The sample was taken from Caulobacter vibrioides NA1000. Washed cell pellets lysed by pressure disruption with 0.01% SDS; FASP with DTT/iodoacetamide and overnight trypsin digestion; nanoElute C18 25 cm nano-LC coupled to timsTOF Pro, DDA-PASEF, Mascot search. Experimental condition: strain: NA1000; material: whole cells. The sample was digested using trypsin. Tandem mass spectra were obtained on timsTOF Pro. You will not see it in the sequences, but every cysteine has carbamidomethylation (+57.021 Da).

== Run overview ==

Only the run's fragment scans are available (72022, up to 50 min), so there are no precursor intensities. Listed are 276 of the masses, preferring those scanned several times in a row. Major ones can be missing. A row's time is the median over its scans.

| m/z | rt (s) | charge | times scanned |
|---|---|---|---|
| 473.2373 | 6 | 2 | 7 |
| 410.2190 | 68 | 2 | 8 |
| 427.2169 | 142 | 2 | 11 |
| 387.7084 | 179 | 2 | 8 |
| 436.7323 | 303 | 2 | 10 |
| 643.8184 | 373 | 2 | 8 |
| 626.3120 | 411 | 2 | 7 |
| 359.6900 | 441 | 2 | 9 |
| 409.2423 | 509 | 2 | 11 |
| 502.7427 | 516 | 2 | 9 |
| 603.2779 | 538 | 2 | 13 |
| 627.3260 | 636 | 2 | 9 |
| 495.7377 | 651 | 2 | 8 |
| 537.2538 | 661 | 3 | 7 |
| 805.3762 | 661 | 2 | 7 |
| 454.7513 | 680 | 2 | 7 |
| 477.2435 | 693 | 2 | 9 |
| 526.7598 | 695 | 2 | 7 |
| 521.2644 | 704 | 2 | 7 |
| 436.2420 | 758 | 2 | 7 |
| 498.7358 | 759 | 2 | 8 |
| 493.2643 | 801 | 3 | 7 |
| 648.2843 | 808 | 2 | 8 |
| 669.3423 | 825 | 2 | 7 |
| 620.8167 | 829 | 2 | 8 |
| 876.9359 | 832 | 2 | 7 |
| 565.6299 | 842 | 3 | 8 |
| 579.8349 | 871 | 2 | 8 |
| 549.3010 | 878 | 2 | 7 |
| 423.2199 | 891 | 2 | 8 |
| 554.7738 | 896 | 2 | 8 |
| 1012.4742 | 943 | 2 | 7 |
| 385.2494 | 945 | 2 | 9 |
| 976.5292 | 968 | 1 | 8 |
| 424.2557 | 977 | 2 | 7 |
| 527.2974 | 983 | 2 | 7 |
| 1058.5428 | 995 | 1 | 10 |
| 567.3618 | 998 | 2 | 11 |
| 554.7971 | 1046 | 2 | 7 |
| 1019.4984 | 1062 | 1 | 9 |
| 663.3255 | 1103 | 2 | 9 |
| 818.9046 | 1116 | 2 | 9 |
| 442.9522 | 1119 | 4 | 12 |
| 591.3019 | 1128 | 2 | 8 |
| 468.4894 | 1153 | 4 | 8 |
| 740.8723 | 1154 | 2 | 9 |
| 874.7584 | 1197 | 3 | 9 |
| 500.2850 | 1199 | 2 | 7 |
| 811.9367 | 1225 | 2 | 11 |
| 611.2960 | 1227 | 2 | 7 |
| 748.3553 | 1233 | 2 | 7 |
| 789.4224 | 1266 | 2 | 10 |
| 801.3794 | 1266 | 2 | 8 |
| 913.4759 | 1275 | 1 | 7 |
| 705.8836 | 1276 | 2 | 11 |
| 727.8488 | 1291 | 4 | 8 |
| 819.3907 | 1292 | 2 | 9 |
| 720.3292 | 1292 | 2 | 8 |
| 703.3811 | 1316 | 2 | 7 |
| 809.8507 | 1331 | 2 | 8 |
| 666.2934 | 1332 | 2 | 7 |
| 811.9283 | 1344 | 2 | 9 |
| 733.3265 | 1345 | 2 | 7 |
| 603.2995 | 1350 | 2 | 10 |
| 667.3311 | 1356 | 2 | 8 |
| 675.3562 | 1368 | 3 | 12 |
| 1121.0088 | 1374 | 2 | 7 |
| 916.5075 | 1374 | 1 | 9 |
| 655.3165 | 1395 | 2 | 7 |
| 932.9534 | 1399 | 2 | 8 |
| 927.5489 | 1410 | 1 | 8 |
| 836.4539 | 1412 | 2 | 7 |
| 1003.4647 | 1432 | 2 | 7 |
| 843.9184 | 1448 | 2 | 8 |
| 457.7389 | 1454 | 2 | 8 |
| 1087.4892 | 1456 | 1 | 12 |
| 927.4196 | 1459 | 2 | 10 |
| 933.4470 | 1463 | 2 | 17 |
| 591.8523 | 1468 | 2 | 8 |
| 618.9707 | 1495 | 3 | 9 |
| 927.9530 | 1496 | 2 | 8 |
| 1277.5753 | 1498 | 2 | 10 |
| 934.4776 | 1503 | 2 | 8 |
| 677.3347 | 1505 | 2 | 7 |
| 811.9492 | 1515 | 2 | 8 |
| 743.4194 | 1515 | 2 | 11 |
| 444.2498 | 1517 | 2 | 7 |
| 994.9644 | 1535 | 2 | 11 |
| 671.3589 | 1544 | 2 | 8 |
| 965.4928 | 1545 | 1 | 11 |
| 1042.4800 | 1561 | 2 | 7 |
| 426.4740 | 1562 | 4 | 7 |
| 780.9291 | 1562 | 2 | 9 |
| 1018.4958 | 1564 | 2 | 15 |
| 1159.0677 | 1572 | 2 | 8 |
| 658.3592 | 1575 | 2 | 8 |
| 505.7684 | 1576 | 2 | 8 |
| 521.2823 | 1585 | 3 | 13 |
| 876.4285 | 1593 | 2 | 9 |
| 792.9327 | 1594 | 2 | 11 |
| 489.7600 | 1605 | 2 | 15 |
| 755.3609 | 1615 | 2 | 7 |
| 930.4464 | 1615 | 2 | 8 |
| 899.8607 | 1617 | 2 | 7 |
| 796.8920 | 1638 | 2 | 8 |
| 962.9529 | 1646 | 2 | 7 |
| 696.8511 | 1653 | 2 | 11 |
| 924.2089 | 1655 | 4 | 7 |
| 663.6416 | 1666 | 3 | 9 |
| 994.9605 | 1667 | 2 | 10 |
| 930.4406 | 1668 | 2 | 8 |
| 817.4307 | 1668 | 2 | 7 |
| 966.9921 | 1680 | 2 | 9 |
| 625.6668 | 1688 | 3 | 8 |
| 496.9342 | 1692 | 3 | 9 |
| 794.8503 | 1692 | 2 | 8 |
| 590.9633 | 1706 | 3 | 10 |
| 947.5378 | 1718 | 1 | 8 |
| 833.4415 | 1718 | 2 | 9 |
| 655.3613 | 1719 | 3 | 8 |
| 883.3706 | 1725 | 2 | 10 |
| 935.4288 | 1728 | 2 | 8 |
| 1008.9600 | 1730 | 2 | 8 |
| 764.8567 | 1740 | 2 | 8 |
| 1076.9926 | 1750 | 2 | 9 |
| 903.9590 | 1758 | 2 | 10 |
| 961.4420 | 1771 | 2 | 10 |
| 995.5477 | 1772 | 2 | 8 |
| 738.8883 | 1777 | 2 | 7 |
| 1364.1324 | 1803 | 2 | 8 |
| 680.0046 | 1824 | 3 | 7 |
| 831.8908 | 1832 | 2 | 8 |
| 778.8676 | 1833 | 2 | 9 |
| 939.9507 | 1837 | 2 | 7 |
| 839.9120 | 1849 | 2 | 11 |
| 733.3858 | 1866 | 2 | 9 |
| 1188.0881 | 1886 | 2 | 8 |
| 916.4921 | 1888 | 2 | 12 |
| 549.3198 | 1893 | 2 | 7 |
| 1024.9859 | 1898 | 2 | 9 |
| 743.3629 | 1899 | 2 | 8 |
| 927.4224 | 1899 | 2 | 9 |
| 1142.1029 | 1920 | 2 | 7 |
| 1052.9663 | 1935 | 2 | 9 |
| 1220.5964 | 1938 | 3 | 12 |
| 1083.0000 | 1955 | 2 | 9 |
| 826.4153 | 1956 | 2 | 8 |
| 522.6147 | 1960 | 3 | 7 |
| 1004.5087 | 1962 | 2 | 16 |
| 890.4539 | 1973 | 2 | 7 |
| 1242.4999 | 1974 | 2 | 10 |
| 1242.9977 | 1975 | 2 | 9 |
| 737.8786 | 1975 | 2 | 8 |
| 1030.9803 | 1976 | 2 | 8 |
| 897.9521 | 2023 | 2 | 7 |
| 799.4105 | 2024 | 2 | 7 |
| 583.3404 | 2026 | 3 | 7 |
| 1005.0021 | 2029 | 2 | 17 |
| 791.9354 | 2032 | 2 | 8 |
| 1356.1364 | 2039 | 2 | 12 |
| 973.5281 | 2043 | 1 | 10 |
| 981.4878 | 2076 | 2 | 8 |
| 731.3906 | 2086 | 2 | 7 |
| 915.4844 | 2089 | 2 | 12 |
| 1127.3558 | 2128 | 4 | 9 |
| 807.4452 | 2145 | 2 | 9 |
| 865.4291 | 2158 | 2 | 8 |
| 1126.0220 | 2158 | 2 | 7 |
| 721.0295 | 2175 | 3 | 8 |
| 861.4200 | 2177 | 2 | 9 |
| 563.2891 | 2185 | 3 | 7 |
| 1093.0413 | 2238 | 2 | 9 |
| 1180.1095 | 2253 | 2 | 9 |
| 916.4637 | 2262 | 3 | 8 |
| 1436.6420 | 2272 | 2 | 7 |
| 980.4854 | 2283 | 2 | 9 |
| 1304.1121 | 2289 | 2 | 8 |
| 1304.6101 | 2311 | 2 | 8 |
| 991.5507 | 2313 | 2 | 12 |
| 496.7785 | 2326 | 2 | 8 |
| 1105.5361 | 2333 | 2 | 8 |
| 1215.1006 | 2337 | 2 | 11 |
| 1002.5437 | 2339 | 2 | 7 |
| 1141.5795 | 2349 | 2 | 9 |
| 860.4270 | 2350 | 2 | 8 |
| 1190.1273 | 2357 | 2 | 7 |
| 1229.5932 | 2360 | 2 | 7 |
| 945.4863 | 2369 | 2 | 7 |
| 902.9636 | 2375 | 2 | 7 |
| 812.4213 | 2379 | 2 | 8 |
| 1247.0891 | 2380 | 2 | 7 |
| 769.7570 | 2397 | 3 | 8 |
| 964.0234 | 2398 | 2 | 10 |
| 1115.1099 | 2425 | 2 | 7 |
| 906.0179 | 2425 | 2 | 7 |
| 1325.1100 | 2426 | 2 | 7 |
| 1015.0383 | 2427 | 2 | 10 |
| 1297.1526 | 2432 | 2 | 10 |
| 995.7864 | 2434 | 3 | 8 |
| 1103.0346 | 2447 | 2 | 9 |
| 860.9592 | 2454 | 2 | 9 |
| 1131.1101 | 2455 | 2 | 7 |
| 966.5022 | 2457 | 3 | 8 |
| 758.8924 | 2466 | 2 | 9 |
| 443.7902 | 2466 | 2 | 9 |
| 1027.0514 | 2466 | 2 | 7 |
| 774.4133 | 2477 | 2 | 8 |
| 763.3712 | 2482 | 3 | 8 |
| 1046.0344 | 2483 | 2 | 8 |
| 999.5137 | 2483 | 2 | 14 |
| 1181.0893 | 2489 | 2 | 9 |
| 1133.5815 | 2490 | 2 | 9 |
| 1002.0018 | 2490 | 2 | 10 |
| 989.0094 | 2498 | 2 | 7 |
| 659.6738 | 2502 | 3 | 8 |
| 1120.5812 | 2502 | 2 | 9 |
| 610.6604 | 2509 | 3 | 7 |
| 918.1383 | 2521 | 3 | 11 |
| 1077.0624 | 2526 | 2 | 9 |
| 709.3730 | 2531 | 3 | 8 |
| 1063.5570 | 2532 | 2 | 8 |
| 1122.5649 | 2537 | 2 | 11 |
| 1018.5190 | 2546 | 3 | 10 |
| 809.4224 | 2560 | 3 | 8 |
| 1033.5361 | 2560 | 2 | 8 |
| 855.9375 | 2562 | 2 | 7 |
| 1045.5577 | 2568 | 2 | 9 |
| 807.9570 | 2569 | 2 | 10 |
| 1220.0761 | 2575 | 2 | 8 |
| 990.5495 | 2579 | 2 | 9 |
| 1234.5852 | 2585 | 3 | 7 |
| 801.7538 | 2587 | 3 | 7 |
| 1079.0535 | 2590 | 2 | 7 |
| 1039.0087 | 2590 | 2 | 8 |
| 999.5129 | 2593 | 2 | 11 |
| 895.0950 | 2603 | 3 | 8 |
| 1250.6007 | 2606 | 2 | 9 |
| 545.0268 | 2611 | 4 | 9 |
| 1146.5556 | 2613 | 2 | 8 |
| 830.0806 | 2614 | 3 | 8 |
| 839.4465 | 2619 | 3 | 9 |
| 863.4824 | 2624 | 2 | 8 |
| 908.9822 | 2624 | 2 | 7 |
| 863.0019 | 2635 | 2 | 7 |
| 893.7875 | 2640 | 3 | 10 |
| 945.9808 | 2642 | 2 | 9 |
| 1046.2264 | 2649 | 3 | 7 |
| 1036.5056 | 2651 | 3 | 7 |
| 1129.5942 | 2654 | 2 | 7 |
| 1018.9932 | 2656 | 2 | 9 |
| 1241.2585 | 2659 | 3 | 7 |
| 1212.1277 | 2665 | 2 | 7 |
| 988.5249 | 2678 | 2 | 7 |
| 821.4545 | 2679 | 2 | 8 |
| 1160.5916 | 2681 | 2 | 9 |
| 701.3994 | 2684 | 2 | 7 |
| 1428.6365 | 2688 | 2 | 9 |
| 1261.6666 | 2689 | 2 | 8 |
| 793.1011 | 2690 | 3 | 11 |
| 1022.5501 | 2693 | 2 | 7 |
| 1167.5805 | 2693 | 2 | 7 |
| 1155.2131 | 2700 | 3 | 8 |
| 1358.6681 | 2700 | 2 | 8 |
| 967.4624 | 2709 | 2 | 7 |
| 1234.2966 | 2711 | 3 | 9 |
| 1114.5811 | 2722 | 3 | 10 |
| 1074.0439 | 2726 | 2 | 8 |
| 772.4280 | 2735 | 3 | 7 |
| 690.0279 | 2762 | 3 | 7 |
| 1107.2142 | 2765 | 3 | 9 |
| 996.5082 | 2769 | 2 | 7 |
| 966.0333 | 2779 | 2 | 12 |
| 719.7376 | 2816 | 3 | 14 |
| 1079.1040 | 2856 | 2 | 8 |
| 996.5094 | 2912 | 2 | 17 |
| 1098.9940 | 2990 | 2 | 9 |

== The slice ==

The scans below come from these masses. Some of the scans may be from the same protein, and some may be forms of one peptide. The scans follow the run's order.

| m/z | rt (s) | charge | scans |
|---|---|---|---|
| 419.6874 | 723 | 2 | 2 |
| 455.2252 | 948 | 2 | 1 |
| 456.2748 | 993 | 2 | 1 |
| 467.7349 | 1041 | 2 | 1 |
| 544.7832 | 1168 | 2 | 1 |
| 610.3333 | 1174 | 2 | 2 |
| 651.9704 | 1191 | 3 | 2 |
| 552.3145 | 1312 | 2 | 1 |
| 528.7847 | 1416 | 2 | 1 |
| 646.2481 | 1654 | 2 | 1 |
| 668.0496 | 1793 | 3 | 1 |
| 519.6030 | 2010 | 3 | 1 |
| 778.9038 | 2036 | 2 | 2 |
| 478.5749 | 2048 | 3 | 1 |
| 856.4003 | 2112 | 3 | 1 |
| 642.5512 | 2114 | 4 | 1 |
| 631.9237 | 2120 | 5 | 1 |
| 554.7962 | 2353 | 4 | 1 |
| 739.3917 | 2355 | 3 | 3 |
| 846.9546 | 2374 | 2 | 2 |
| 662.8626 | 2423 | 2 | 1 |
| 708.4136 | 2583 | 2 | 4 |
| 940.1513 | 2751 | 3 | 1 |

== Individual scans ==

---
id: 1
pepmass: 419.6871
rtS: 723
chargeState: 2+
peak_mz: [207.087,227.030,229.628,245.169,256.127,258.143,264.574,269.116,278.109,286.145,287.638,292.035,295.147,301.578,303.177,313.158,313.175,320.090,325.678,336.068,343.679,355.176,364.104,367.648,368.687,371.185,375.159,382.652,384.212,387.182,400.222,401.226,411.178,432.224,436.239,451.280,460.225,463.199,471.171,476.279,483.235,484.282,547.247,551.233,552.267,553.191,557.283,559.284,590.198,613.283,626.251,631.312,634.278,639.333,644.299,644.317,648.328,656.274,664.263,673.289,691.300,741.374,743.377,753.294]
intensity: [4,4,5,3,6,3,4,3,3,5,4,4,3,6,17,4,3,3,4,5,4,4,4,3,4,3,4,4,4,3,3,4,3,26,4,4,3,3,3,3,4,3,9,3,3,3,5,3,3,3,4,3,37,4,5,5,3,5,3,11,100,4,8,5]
Marked peaks: 303.177 y2, 432.224 y3, 547.247 y4, 634.278 y5, 691.300 y6, 664.263 b6, 673.289 y6-H2O, 411.178 precursor-NH3(2+)
Proposed peptide: FGSDEQR
Reliability: 99%
Next best: none
From: Acyl-CoA dehydrogenase (CCNA_02413, A0A0H3CC12)

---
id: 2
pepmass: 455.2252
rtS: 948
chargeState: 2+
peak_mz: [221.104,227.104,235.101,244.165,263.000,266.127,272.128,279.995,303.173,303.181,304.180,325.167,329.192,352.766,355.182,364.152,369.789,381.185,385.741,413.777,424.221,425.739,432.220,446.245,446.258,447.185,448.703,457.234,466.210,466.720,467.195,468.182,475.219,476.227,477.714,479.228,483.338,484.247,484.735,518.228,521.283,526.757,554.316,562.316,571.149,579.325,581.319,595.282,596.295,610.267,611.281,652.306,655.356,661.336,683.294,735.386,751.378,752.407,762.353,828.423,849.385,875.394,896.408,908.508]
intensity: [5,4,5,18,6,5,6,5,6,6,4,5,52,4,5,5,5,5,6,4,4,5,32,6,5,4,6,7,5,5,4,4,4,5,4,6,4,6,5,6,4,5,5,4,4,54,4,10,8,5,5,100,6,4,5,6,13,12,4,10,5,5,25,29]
Marked peaks: 303.181 y3, 432.220 y4, 595.282 y5, 652.306 y6, 751.378 y7, 364.152 int. YEA
Proposed peptide: ASVGYEAGR
Reliability: 99%
Next best: none
From: ABC transporter ATP-binding protein (CCNA_01769, A0A0H3C913)

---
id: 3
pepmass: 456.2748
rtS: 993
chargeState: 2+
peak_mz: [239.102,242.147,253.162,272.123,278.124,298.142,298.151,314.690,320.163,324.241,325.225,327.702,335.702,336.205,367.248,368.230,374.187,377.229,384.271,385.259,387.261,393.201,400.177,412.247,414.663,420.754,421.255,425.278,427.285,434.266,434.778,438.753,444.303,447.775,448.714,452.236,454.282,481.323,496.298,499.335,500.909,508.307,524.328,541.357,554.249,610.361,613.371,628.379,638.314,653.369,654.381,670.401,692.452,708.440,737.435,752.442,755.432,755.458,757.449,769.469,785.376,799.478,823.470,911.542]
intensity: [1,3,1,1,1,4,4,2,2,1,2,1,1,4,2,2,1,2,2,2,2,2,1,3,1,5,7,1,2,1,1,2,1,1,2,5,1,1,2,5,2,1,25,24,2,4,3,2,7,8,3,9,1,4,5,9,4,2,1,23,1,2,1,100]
Marked peaks: 444.303 y3, 541.357 y4, 670.401 y5, 335.702 y5(2+), 769.469 y6, 420.754 y7(2+), 242.147 b3, 737.435 b7, 427.285 y3-NH3, 524.328 y4-NH3, 653.369 y5-NH3, 752.442 y6-NH3, 823.470 y7-NH3, 412.247 y7-NH3(2+), 911.542 precursor
Proposed peptide: AAVEPLRR
Reliability: 99%
Next best: none
From: ABC transporter ATP-binding protein (CCNA_01769, A0A0H3C913)

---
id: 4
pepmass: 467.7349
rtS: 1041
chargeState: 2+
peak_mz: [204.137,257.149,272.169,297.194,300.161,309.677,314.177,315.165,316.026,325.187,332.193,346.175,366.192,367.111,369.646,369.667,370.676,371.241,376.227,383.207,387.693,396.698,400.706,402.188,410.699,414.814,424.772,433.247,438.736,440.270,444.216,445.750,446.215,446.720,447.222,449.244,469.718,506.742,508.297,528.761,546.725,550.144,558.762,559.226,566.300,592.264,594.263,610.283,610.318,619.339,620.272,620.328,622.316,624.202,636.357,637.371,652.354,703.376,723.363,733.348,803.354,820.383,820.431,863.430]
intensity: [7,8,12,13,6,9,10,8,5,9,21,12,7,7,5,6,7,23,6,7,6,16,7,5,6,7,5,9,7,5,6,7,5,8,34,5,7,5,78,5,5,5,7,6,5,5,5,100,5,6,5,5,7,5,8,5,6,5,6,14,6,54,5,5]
Marked peaks: 204.137 y2, 332.193 y3, 447.222 y4, 610.283 y5, 723.363 y6, 396.698 y7(2+), 863.430 y8, 325.187 b4, 315.165 y3-NH3, 592.264 y5-H2O, 387.693 y7-H2O(2+), 297.194 a4, 346.175 int. S[Dehydrated]LY
Proposed peptide: AAS[Dehydrated]LYDQGK
Reliability: 90%
Next best: none
From: Acyl-CoA dehydrogenase (CCNA_02413, A0A0H3CC12)

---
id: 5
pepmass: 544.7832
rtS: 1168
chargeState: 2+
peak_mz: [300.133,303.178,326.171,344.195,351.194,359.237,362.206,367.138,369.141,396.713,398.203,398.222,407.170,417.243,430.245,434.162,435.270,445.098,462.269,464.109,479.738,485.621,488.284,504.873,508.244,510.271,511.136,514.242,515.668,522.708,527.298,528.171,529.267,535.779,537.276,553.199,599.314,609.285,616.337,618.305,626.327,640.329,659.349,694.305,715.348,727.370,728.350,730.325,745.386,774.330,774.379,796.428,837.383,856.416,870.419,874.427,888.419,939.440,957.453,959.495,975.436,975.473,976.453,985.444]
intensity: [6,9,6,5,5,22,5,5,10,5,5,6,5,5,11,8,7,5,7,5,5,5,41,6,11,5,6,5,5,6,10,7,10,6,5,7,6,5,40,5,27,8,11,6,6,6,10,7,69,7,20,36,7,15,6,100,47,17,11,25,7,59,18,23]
Marked peaks: 359.237 y3, 488.284 y4, 616.337 y5, 745.386 y6, 874.427 y7, 975.473 y8, 730.325 b6, 599.314 y5-NH3, 727.370 y6-H2O, 728.350 y6-NH3, 856.416 y7-H2O, 957.453 y8-H2O, 326.171 b3-H2O, 535.779 precursor-H2O(2+)
Proposed peptide: LTEEQEAIR
Reliability: 99%
Next best: none
From: Acyl-CoA dehydrogenase (CCNA_02413, A0A0H3CC12)

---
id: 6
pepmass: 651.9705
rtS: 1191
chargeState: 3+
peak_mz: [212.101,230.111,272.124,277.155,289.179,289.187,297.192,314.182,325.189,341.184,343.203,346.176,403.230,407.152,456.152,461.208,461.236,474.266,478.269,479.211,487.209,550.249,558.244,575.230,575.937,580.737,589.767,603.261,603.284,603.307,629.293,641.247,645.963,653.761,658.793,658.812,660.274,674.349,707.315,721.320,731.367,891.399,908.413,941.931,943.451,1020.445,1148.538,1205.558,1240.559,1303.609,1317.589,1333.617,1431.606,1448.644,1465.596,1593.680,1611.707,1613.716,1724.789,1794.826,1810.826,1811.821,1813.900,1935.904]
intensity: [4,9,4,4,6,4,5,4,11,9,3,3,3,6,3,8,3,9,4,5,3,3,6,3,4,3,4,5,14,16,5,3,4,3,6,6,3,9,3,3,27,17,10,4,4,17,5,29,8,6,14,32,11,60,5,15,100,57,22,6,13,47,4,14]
Marked peaks: 289.187 y3, 403.230 y4, 474.266 y5, 603.307 y6, 674.349 y7, 731.367 y8, 891.399 y9, 1020.445 y10, 1148.538 y11, 1205.558 y12, 603.284 y12(2+), 1333.617 y13, 1448.644 y14, 1611.707 y15, 1724.789 y16, 1811.821 y17, 941.931 y18(2+), 230.111 b3, 658.793 y13-NH3(2+), 1431.606 y14-NH3, 212.101 b3-H2O, 325.189 b4-H2O, 603.261 b11-H2O(2+), 645.963 precursor-H2O(3+), 272.124 int. AEA, 277.155 int. LY, 314.182 int. QGK, 479.211 int. SLYD
Proposed peptide: AASLYDQGKECGAEANAAK
Reliability: 99%
Next best: none
From: Acyl-CoA dehydrogenase (CCNA_02413, A0A0H3CC12)

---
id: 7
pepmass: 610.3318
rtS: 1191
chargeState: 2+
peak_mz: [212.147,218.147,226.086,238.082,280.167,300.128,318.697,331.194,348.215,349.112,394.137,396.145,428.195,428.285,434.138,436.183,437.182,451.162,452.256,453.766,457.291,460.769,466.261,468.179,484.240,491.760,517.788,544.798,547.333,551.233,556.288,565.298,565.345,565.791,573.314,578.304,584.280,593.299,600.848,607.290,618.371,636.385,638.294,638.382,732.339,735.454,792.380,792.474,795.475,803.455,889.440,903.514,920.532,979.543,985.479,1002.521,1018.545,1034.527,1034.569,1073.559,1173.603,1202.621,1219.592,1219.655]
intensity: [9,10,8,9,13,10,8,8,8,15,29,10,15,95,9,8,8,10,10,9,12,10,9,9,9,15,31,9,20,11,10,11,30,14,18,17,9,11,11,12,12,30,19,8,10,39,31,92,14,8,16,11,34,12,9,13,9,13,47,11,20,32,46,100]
Marked peaks: 218.147 y2, 428.285 y4, 565.345 y5, 636.385 y6, 318.697 y6(2+), 735.454 y7, 792.474 y8, 920.532 y9, 460.769 y9(2+), 1034.569 y10, 517.788 y10(2+), 300.128 b3, 428.195 b4, 584.280 b6, 792.380 b8, 889.440 b9, 1002.521 b10, 1073.559 b11, 903.514 y9-NH3, 452.256 y9-NH3(2+), 573.314 y11-NH3(2+), 468.179 b5-NH3, 638.294 b7-NH3, 985.479 b10-NH3, 556.288 a6, 1219.655 precursor
Proposed peptide: GQNQGVAHPLAK
Reliability: 99%
Next best: none
From: Acyl-CoA dehydrogenase (CCNA_02413, A0A0H3CC12)

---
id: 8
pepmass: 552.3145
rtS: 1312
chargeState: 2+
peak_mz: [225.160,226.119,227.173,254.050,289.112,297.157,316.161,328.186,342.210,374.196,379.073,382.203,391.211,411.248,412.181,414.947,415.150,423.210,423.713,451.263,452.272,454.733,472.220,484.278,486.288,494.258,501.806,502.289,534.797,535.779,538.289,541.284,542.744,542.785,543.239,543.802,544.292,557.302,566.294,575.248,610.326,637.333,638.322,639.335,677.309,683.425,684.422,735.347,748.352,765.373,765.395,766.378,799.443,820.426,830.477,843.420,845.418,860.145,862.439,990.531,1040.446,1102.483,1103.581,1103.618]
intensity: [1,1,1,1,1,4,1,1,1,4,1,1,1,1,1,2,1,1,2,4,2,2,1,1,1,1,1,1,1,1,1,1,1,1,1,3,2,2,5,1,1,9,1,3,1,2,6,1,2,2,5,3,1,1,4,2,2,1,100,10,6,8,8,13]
Marked peaks: 451.263 y3, 566.294 y4, 637.333 y5, 765.395 y6, 862.439 y7, 990.531 y8, 748.352 y6-NH3, 374.196 y6-H2O(2+), 845.418 y7-NH3, 423.210 y7-NH3(2+), 225.160 b2-NH3, 543.802 precursor-NH3(2+), 1103.618 precursor, 226.119 int. PQ, 297.157 int. PQA, 412.181 int. PQAD, 575.248 int. PQADY
Proposed peptide: LKPQADYLR
Reliability: 99%
Next best: none
From: 3-oxoacyl-(Acyl-carrier-protein) synthase III (CCNA_00908, A0A0H3C4X0)

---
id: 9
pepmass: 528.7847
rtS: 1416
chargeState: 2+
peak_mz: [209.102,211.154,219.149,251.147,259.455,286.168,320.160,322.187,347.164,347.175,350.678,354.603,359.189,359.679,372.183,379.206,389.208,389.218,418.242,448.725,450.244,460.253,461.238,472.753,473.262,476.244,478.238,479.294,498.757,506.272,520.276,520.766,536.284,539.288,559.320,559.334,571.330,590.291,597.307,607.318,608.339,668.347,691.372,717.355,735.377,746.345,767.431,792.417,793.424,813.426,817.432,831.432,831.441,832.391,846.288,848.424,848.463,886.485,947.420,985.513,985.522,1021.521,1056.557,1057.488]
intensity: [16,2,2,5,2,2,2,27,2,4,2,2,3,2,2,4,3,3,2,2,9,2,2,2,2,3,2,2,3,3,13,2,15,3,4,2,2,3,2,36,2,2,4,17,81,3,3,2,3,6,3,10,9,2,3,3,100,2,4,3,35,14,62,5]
Marked peaks: 389.218 y3, 536.284 y4, 607.318 y5, 735.377 y6, 848.463 y7, 985.522 y8, 209.102 b2, 322.187 b3, 450.244 b4, 668.347 b6, 767.431 b7, 372.183 y3-NH3, 590.291 y5-NH3, 717.355 y6-H2O, 359.189 y6-H2O(2+), 359.679 y6-NH3(2+), 831.432 y7-NH3, 520.276 precursor-NH3(2+), 1056.557 precursor, 379.206 int. HLQ, 460.253 int. LQAF
Proposed peptide: AHLQAFVDR
Reliability: 99%
Next best: none
From: ABC transporter ATP-binding protein (CCNA_01769, A0A0H3C913)

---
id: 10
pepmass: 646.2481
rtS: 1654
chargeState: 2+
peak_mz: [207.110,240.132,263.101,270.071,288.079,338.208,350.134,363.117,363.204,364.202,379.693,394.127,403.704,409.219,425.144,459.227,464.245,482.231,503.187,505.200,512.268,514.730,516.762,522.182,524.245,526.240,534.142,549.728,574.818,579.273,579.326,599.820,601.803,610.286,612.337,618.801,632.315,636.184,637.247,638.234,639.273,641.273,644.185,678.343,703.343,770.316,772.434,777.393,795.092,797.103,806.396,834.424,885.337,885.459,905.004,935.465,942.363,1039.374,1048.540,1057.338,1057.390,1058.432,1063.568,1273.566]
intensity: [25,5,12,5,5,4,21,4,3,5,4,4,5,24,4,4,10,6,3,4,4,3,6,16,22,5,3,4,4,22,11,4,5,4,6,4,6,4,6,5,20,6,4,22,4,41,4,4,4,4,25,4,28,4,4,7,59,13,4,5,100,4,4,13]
Marked peaks: 409.219 y3, 524.245 y4, 639.273 y5, 770.316 y6, 885.337 y7, 942.363 y8, 1057.390 y9, 350.134 b3, 522.182 b5, 1039.374 y9-H2O, 207.110 a2, 637.247 precursor-H2O(2+), 263.101 int. FD, 394.127 int. DDY
Proposed peptide: SFDGDMDDYAR
Reliability: 99%
Next best: none
From: ABC transporter ATP-binding protein (CCNA_01769, A0A0H3C913)

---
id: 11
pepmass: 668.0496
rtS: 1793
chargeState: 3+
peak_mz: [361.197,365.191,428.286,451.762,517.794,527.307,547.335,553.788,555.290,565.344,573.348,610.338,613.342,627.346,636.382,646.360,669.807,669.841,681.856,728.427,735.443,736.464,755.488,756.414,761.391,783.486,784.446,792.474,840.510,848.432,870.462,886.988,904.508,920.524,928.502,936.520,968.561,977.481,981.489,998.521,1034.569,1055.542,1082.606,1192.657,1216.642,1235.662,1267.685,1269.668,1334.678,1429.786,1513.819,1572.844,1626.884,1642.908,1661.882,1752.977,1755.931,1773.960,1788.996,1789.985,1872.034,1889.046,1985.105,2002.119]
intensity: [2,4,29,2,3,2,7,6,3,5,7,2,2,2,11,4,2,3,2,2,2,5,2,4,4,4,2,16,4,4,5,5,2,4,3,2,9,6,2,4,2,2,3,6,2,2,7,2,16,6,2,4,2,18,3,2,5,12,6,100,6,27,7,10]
Against scan 7, this peptide measures about 782.48 Da heavier. Recurring here: scan 7's y4, y5, y6, y7, y8, y9, y10 and y10(2+). Shifted by that mass: that scan's b3 to 1082.606 (b10 here).
Marked peaks: 428.286 y4, 565.344 y5, 636.382 y6, 735.443 y7, 792.474 y8, 920.524 y9, 1034.569 y10, 517.794 y10(2+), 610.338 y12(2+), 1429.786 y14, 1642.908 y16, 1789.985 y17, 1889.046 y18, 573.348 b5, 783.486 b7, 840.510 b8, 968.561 b9, 1082.606 b10, 1267.685 b12, 928.502 b18(2+), 886.988 y17-NH3(2+), 1872.034 y18-NH3, 936.520 y18-NH3(2+), 1192.657 b11-H2O, 755.488 a7, 2002.119 precursor, 361.197 int. FGR, 365.191 int. GVAH
Proposed peptide: IVFGRPIGQNQGVAHPLAK
Reliability: 99%
Next best: none
From: Acyl-CoA dehydrogenase (CCNA_02413, A0A0H3CC12)

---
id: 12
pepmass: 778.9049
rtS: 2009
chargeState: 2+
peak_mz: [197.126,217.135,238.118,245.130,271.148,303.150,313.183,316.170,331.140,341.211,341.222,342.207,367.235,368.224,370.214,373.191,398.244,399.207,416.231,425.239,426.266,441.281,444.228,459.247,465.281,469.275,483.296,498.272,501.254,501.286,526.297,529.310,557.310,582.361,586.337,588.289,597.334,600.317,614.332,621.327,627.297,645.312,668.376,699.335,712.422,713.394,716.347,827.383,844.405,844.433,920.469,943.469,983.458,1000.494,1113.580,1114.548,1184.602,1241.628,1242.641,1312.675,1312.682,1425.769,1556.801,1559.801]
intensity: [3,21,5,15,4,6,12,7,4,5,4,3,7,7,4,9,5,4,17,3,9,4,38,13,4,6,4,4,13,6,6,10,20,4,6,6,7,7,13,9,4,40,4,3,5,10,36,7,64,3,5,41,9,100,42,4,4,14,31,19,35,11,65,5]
Marked peaks: 459.247 y3, 588.289 y4, 645.312 y5, 716.347 y6, 844.405 y7, 943.469 y8, 1000.494 y9, 1113.580 y10, 1184.602 y11, 1241.628 y12, 621.327 y12(2+), 1312.675 y13, 1425.769 y14, 245.130 b2, 316.170 b3, 373.191 b4, 444.228 b5, 557.310 b6, 614.332 b7, 713.394 b8, 627.297 y5-H2O, 827.383 y7-NH3, 983.458 y9-NH3, 217.135 a2, 416.231 a5, 586.337 a7, 1556.801 precursor
Proposed peptide: MIAGALGVQAGEFHR
Reliability: 99%
Next best: none
From: ABC transporter ATP-binding protein (CCNA_01769, A0A0H3C913)

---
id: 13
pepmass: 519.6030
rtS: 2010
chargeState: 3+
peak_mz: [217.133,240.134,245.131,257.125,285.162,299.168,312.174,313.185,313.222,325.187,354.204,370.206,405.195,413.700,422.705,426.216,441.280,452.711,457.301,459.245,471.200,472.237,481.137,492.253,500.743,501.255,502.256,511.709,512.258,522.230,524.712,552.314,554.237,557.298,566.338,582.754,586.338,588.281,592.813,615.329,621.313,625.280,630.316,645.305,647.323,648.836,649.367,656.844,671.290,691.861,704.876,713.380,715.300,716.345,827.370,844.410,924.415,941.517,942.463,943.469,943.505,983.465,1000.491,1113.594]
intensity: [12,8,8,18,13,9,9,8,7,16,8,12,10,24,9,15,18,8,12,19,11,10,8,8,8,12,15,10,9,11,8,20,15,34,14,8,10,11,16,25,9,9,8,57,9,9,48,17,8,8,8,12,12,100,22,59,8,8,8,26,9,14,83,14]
Same neutral mass as scan 12, in a different charge state and at about the same time. The peaks in common include that scan's y4, y5, y6, y7, y8, y9, y10 and y12(2+).
Marked peaks: 312.174 y2, 459.245 y3, 588.281 y4, 645.305 y5, 716.345 y6, 844.410 y7, 422.705 y7(2+), 943.469 y8, 472.237 y8(2+), 1000.491 y9, 500.743 y9(2+), 1113.594 y10, 557.298 y10(2+), 592.813 y11(2+), 621.313 y12(2+), 656.844 y13(2+), 713.380 y14(2+), 245.131 b2, 691.861 b14(2+), 827.370 y7-NH3, 413.700 y7-H2O(2+), 983.465 y9-NH3, 704.876 y14-NH3(2+), 426.216 b5-H2O, 217.133 a2, 257.125 int. QAG, 299.168 int. VQA, 313.185 int. IAGA, 471.200 int. GEFH
Proposed peptide: MIAGALGVQAGEFHR
Reliability: 99%
Next best: none
From: ABC transporter ATP-binding protein (CCNA_01769, A0A0H3C913)

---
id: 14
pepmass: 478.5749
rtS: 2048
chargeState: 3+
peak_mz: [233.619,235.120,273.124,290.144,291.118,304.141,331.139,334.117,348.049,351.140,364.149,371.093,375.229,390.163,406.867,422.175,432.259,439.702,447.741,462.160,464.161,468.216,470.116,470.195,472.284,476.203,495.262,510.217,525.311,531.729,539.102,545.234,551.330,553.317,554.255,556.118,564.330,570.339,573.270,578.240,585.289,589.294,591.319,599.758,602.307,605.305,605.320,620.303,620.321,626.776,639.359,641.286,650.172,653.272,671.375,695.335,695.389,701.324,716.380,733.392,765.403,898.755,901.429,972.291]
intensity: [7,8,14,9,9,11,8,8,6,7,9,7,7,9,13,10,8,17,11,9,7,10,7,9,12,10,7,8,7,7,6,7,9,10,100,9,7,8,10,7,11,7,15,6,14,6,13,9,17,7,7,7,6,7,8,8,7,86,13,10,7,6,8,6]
Marked peaks: 290.144 y2, 554.255 y4, 701.324 y5, 901.429 y7, 235.120 b2, 620.321 b6, 733.392 b7, 273.124 y2-NH3, 602.307 b6-H2O, 716.380 b7-NH3
Proposed peptide: PHQGLSLFYTDR
Reliability: 99%
Next best: none
From: Acyl-CoA dehydrogenase (CCNA_02413, A0A0H3CC12)

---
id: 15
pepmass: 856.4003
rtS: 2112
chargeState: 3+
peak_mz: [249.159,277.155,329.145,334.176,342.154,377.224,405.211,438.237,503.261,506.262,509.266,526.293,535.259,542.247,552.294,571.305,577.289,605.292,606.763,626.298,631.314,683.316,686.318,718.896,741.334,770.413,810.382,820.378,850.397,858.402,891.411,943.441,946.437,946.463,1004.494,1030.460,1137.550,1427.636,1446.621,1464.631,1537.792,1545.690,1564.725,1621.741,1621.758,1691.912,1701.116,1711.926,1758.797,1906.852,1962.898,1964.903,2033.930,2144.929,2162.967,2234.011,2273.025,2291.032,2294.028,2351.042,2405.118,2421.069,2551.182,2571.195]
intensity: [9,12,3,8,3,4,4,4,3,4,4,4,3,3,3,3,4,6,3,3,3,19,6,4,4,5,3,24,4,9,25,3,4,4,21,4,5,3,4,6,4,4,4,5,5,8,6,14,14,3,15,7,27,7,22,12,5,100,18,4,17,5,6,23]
Marked peaks: 438.237 y4, 626.298 y6, 683.316 y7, 820.378 y8, 891.411 y9, 1004.494 y10, 552.294 y11(2+), 631.314 y13(2+), 1621.741 y16, 1758.797 y17, 1962.898 y19, 2033.930 y20, 2162.967 y21, 2234.011 y22, 2291.032 y23, 277.155 b2, 334.176 b3, 405.211 b4, 605.292 b6, 946.437 b9, 1464.631 b14, 2421.069 b24, 2144.929 y21-H2O, 2273.025 y23-H2O, 1446.621 b14-H2O, 1545.690 b15-H2O, 249.159 a2, 850.397 precursor-H2O(3+), 329.145 int. GAEA, 342.154 int. GFH
Proposed peptide: YLGAEAGFHACEASVLAHGGMGYAK
Reliability: 99%
Next best: none
From: Acyl-CoA dehydrogenase (CCNA_02413, A0A0H3CC12)

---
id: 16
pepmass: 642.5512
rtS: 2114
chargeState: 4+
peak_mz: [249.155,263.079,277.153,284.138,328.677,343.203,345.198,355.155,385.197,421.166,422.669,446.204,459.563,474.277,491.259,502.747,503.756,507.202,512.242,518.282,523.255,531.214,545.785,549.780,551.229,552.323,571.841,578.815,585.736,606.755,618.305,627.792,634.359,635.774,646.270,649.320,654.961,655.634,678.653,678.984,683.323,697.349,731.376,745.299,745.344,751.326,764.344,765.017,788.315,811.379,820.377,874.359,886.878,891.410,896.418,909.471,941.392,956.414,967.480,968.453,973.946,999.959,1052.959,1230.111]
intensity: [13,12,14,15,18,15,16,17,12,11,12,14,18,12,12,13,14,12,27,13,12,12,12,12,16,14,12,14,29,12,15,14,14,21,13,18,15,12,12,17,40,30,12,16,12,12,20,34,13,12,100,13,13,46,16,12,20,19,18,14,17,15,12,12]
Same neutral mass as scan 15, at another charge and at about the same time. The peaks in common include that scan's b2, y7, y8 and y9.
Marked peaks: 683.323 y7, 820.377 y8, 891.410 y9, 446.204 y9(2+), 502.747 y10(2+), 811.379 y16(2+), 654.961 y19(3+), 678.653 y20(3+), 745.344 y22(3+), 764.344 y23(3+), 277.153 b2, 999.959 b20(2+), 249.155 a2, 678.984 y20(3+) M+1
Proposed peptide: YLGAEAGFHACEASVLAHGGMGYAK
Reliability: 90%
Next best: none
From: Acyl-CoA dehydrogenase (CCNA_02413, A0A0H3CC12)

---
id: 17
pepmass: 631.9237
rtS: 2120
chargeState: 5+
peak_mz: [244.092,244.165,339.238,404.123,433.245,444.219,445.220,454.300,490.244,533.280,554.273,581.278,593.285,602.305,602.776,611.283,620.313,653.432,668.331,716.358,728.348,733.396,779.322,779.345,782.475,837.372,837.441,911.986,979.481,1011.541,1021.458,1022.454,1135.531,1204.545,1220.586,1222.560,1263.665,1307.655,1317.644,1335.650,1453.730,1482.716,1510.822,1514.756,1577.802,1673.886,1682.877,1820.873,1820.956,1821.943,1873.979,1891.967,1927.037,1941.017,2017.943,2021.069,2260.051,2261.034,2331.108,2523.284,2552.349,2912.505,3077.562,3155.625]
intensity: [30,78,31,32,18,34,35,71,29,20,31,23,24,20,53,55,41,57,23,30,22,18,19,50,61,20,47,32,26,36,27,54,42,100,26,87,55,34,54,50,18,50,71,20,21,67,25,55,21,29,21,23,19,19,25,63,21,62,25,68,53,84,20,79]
Marked peaks: 244.165 y2, 454.300 y4, 653.432 y6, 782.475 y7, 1510.822 y13, 1673.886 y14, 837.441 y14(2+), 1820.956 y15, 2021.069 y17, 2912.505 y25, 244.092 b2, 404.123 b3, 837.372 b7, 1022.454 b9, 1135.531 b10, 1222.560 b11, 1335.650 b12, 668.331 b12(2+), 1482.716 b13, 2017.943 b17, 2261.034 b19, 339.238 y3-H2O, 1204.545 b11-H2O, 602.776 b11-H2O(2+), 1317.644 b12-H2O, 1307.655 a12, 533.280 int. PHQGL, 620.313 int. PHQGLS
Proposed peptide: DQCAKPHQGLSLFYTDRENIEAKPIPK
Reliability: 99%
Next best: none
From: Acyl-CoA dehydrogenase (CCNA_02413, A0A0H3CC12)

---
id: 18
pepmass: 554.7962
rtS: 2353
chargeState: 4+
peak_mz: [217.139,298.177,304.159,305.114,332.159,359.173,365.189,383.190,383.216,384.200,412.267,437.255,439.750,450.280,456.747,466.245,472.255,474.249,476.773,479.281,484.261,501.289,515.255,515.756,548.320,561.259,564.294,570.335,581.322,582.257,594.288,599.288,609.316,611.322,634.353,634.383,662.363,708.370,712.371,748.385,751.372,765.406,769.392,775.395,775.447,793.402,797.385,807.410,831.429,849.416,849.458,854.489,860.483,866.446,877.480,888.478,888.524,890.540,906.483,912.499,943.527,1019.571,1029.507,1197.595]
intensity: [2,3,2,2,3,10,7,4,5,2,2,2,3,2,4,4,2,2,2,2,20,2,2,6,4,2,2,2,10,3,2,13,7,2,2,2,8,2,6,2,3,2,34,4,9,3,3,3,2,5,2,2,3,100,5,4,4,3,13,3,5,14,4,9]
Marked peaks: 383.216 y3, 484.261 y4, 599.288 y5, 712.371 y6, 769.392 y7, 866.446 y8, 1029.507 y9, 515.255 y9(2+), 1197.595 y11, 359.173 b3, 472.255 b4, 609.316 b5, 793.402 b7, 906.483 b8, 1019.571 b9, 582.257 y5-NH3, 849.416 y8-NH3, 775.395 b7-H2O, 888.478 b8-H2O, 217.139 a2, 581.322 a5, 765.406 a7, 298.177 int. PSL, 332.159 int. PAY, 365.189 int. NIH, 383.190 int. PGLD
Proposed peptide: MLNIHPSLLPAYPGLDTHAR
Reliability: 99%
Next best: none
From: Phosphoribosylglycinamide formyltransferase (purN, A0A0H3C8S7)

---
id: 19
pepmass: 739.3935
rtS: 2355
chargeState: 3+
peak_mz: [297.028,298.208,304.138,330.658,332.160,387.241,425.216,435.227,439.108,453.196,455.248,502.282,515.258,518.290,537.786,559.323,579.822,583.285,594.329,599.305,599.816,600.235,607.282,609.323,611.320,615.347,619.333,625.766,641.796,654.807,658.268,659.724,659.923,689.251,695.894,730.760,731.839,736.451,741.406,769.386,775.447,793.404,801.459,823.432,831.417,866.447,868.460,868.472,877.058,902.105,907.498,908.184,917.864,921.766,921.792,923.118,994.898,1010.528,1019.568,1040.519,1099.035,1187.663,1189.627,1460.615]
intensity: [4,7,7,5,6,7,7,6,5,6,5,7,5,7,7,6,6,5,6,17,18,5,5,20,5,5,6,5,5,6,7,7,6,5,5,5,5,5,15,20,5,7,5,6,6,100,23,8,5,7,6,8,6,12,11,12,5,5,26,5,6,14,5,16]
The same neutral mass as scan 18, at another charge and at about the same time. Shared peaks include that scan's b5, b7, b9, y7, y8 and y9(2+).
Marked peaks: 769.386 y7, 866.447 y8, 515.258 y9(2+), 599.305 y11(2+), 609.323 b5, 793.404 b7, 1019.568 b9, 1187.663 b11, 594.329 b11(2+), 425.216 y8-NH3(2+), 332.160 int. PAY
Proposed peptide: MLNIHPSLLPAYPGLDTHAR
Reliability: 90%
Next best: none
From: Phosphoribosylglycinamide formyltransferase (purN, A0A0H3C8S7)

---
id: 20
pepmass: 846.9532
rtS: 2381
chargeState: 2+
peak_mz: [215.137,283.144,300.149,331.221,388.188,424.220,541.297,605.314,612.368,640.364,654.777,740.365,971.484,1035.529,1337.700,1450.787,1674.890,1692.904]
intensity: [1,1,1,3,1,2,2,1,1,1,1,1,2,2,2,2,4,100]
Marked peaks: 331.221 y2, 605.314 y10(2+), 1337.700 y11, 1450.787 y12, 541.297 b5, 640.364 b6, 1035.529 y8-H2O, 215.137 a2, 612.368 a6, 1692.904 precursor
Proposed peptide: LEIQGVVLTMYDRR
Reliability: 90%
Next best: none
From: Chromosome partitioning protein ParA (parA, B8GW31)

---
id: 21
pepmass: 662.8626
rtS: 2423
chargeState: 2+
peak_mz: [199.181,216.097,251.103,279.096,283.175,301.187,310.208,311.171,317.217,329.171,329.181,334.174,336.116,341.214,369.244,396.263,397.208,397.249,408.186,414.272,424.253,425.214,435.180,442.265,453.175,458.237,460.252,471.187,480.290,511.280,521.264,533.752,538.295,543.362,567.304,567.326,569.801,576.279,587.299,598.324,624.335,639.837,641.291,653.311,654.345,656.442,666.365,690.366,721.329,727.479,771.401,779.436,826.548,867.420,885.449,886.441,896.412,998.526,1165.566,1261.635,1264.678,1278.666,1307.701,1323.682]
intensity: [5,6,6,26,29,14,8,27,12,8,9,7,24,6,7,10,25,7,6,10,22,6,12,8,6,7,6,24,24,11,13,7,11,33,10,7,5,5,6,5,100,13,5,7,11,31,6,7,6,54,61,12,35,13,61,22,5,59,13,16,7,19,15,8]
Marked peaks: 543.362 y5, 656.442 y6, 727.479 y7, 826.548 y8, 279.096 b2, 336.116 b3, 251.103 a2, 654.345 precursor-NH3(2+), 334.174 int. YVA, 341.214 int. VALG
Proposed peptide: YDGYVALGVVIR
Reliability: 99%
Next best: none
From: 6,7-dimethyl-8-ribityllumazine synthase 2 (ribH2, Q9A8J4)
Looks chimeric with: GGTLLNFGSYGLK, charge 2, m/z 663.86; its peaks: 216.097 b3, 317.217 y3, 329.181 b4, 442.265 b5, 624.335 y6, 771.401 y7, 998.526 y9

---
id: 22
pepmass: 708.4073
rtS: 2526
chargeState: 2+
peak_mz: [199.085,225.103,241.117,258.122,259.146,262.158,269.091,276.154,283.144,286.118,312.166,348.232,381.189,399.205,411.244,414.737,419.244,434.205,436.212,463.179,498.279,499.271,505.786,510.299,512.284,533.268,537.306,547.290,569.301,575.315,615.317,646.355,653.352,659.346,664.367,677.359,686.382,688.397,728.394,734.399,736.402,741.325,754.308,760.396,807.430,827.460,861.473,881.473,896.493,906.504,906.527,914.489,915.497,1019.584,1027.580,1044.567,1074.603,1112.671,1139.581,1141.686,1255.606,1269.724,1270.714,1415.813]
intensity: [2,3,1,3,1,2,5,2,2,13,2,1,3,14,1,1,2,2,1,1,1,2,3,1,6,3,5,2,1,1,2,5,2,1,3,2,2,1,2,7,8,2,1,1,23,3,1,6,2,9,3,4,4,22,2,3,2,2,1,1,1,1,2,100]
Marked peaks: 276.154 y2, 615.317 b5, 728.394 b6, 827.460 b7, 914.489 b8, 1027.580 b9, 1269.724 b11, 896.493 b8-H2O, 505.786 b9-NH3(2+), 1415.813 precursor, 915.497 b8 M+1
Proposed peptide: SLREEIVSLLEK
Reliability: 90%
Next best: none
From: 3-oxoacyl-(Acyl-carrier-protein) synthase III (CCNA_00908, A0A0H3C4X0)

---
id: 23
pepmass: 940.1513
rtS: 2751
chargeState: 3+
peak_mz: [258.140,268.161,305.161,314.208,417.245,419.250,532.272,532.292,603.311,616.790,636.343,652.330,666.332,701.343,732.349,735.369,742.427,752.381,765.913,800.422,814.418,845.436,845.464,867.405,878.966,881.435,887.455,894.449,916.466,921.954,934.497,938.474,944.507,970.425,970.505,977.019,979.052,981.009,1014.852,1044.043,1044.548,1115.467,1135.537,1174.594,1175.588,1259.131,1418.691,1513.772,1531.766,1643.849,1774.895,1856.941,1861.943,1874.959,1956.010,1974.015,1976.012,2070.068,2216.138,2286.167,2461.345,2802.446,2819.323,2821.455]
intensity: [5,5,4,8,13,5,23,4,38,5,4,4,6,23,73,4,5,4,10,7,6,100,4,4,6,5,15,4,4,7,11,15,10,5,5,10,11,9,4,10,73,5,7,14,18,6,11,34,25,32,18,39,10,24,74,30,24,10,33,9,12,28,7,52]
Marked peaks: 417.245 y3, 532.272 y4, 603.311 y5, 732.349 y6, 845.436 y7, 944.507 y8, 1174.594 y10, 977.019 y18(2+), 1135.537 b11, 666.332 b13(2+), 1418.691 b14, 1531.766 b15, 887.455 b17(2+), 1874.959 b18, 1974.015 b19, 1044.043 b20(2+), 2216.138 b21, 701.343 b14-NH3(2+), 1513.772 b15-H2O, 814.418 b16-NH3(2+), 1856.941 b18-H2O, 1956.010 b19-H2O, 2070.068 b20-NH3, 314.208 int. SLL, 1175.588 y10 M+1
Proposed peptide: IGSVDQEHPATPVSLLETVLEADIER
Reliability: 99%
Next best: none
From: ABC transporter ATP-binding protein (CCNA_01769, A0A0H3C913)

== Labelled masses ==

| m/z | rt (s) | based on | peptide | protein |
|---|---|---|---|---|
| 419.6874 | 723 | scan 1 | FGSDEQR | Acyl-CoA dehydrogenase (A0A0H3CC12) |
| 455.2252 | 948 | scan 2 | ASVGYEAGR | ABC transporter ATP-binding protein (A0A0H3C913) |
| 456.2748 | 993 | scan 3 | AAVEPLRR | ABC transporter ATP-binding protein (A0A0H3C913) |
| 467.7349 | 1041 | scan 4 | AAS[Dehydrated]LYDQGK | Acyl-CoA dehydrogenase (A0A0H3CC12) |
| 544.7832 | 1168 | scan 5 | LTEEQEAIR | Acyl-CoA dehydrogenase (A0A0H3CC12) |
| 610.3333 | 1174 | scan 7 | GQNQGVAHPLAK | Acyl-CoA dehydrogenase (A0A0H3CC12) |
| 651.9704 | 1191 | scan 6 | AASLYDQGKECGAEANAAK | Acyl-CoA dehydrogenase (A0A0H3CC12) |
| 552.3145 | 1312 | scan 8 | LKPQADYLR | 3-oxoacyl-(Acyl-carrier-protein) synthase III (A0A0H3C4X0) |
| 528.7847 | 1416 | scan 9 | AHLQAFVDR | ABC transporter ATP-binding protein (A0A0H3C913) |
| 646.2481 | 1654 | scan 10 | SFDGDMDDYAR | ABC transporter ATP-binding protein (A0A0H3C913) |
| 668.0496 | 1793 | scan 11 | IVFGRPIGQNQGVAHPLAK | Acyl-CoA dehydrogenase (A0A0H3CC12) |
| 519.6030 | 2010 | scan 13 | MIAGALGVQAGEFHR | ABC transporter ATP-binding protein (A0A0H3C913) |
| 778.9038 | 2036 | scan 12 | MIAGALGVQAGEFHR | ABC transporter ATP-binding protein (A0A0H3C913) |
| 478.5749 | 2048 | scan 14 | PHQGLSLFYTDR | Acyl-CoA dehydrogenase (A0A0H3CC12) |
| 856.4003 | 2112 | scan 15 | YLGAEAGFHACEASVLAHGGMGYAK | Acyl-CoA dehydrogenase (A0A0H3CC12) |
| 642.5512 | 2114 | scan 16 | YLGAEAGFHACEASVLAHGGMGYAK | Acyl-CoA dehydrogenase (A0A0H3CC12) |
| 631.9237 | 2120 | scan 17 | DQCAKPHQGLSLFYTDRENIEAKPIPK | Acyl-CoA dehydrogenase (A0A0H3CC12) |
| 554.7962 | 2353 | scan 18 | MLNIHPSLLPAYPGLDTHAR | purN |
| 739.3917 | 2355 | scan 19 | MLNIHPSLLPAYPGLDTHAR | purN |
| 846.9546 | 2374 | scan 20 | LEIQGVVLTMYDRR | parA |
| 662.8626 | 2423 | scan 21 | YDGYVALGVVIR | ribH2 |
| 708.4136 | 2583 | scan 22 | SLREEIVSLLEK | 3-oxoacyl-(Acyl-carrier-protein) synthase III (A0A0H3C4X0) |
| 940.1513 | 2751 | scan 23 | IGSVDQEHPATPVSLLETVLEADIER | ABC transporter ATP-binding protein (A0A0H3C913) |

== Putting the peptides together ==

- Scans 1, 4, 5, 6, 7, 11, 14, 15, 16 and 17: 9 peptides of Acyl-CoA dehydrogenase (CCNA_02413, A0A0H3CC12). These scans cover residues 6-14, 103-109, 178-204, 272-290 and 305-348 of its 387 residues.
- Scans 2, 3, 9, 10, 12, 13 and 23: 6 peptides of ABC transporter ATP-binding protein (CCNA_01769, A0A0H3C913). These scans cover residues 66-91, 253-261, 315-323, 355-369, 505-515 and 545-552 of its 621 residues.
- Scans 8 and 22: 2 peptides of 3-oxoacyl-(Acyl-carrier-protein) synthase III (CCNA_00908, A0A0H3C4X0). These scans cover residues 179-187 and 303-314 of its 379 residues.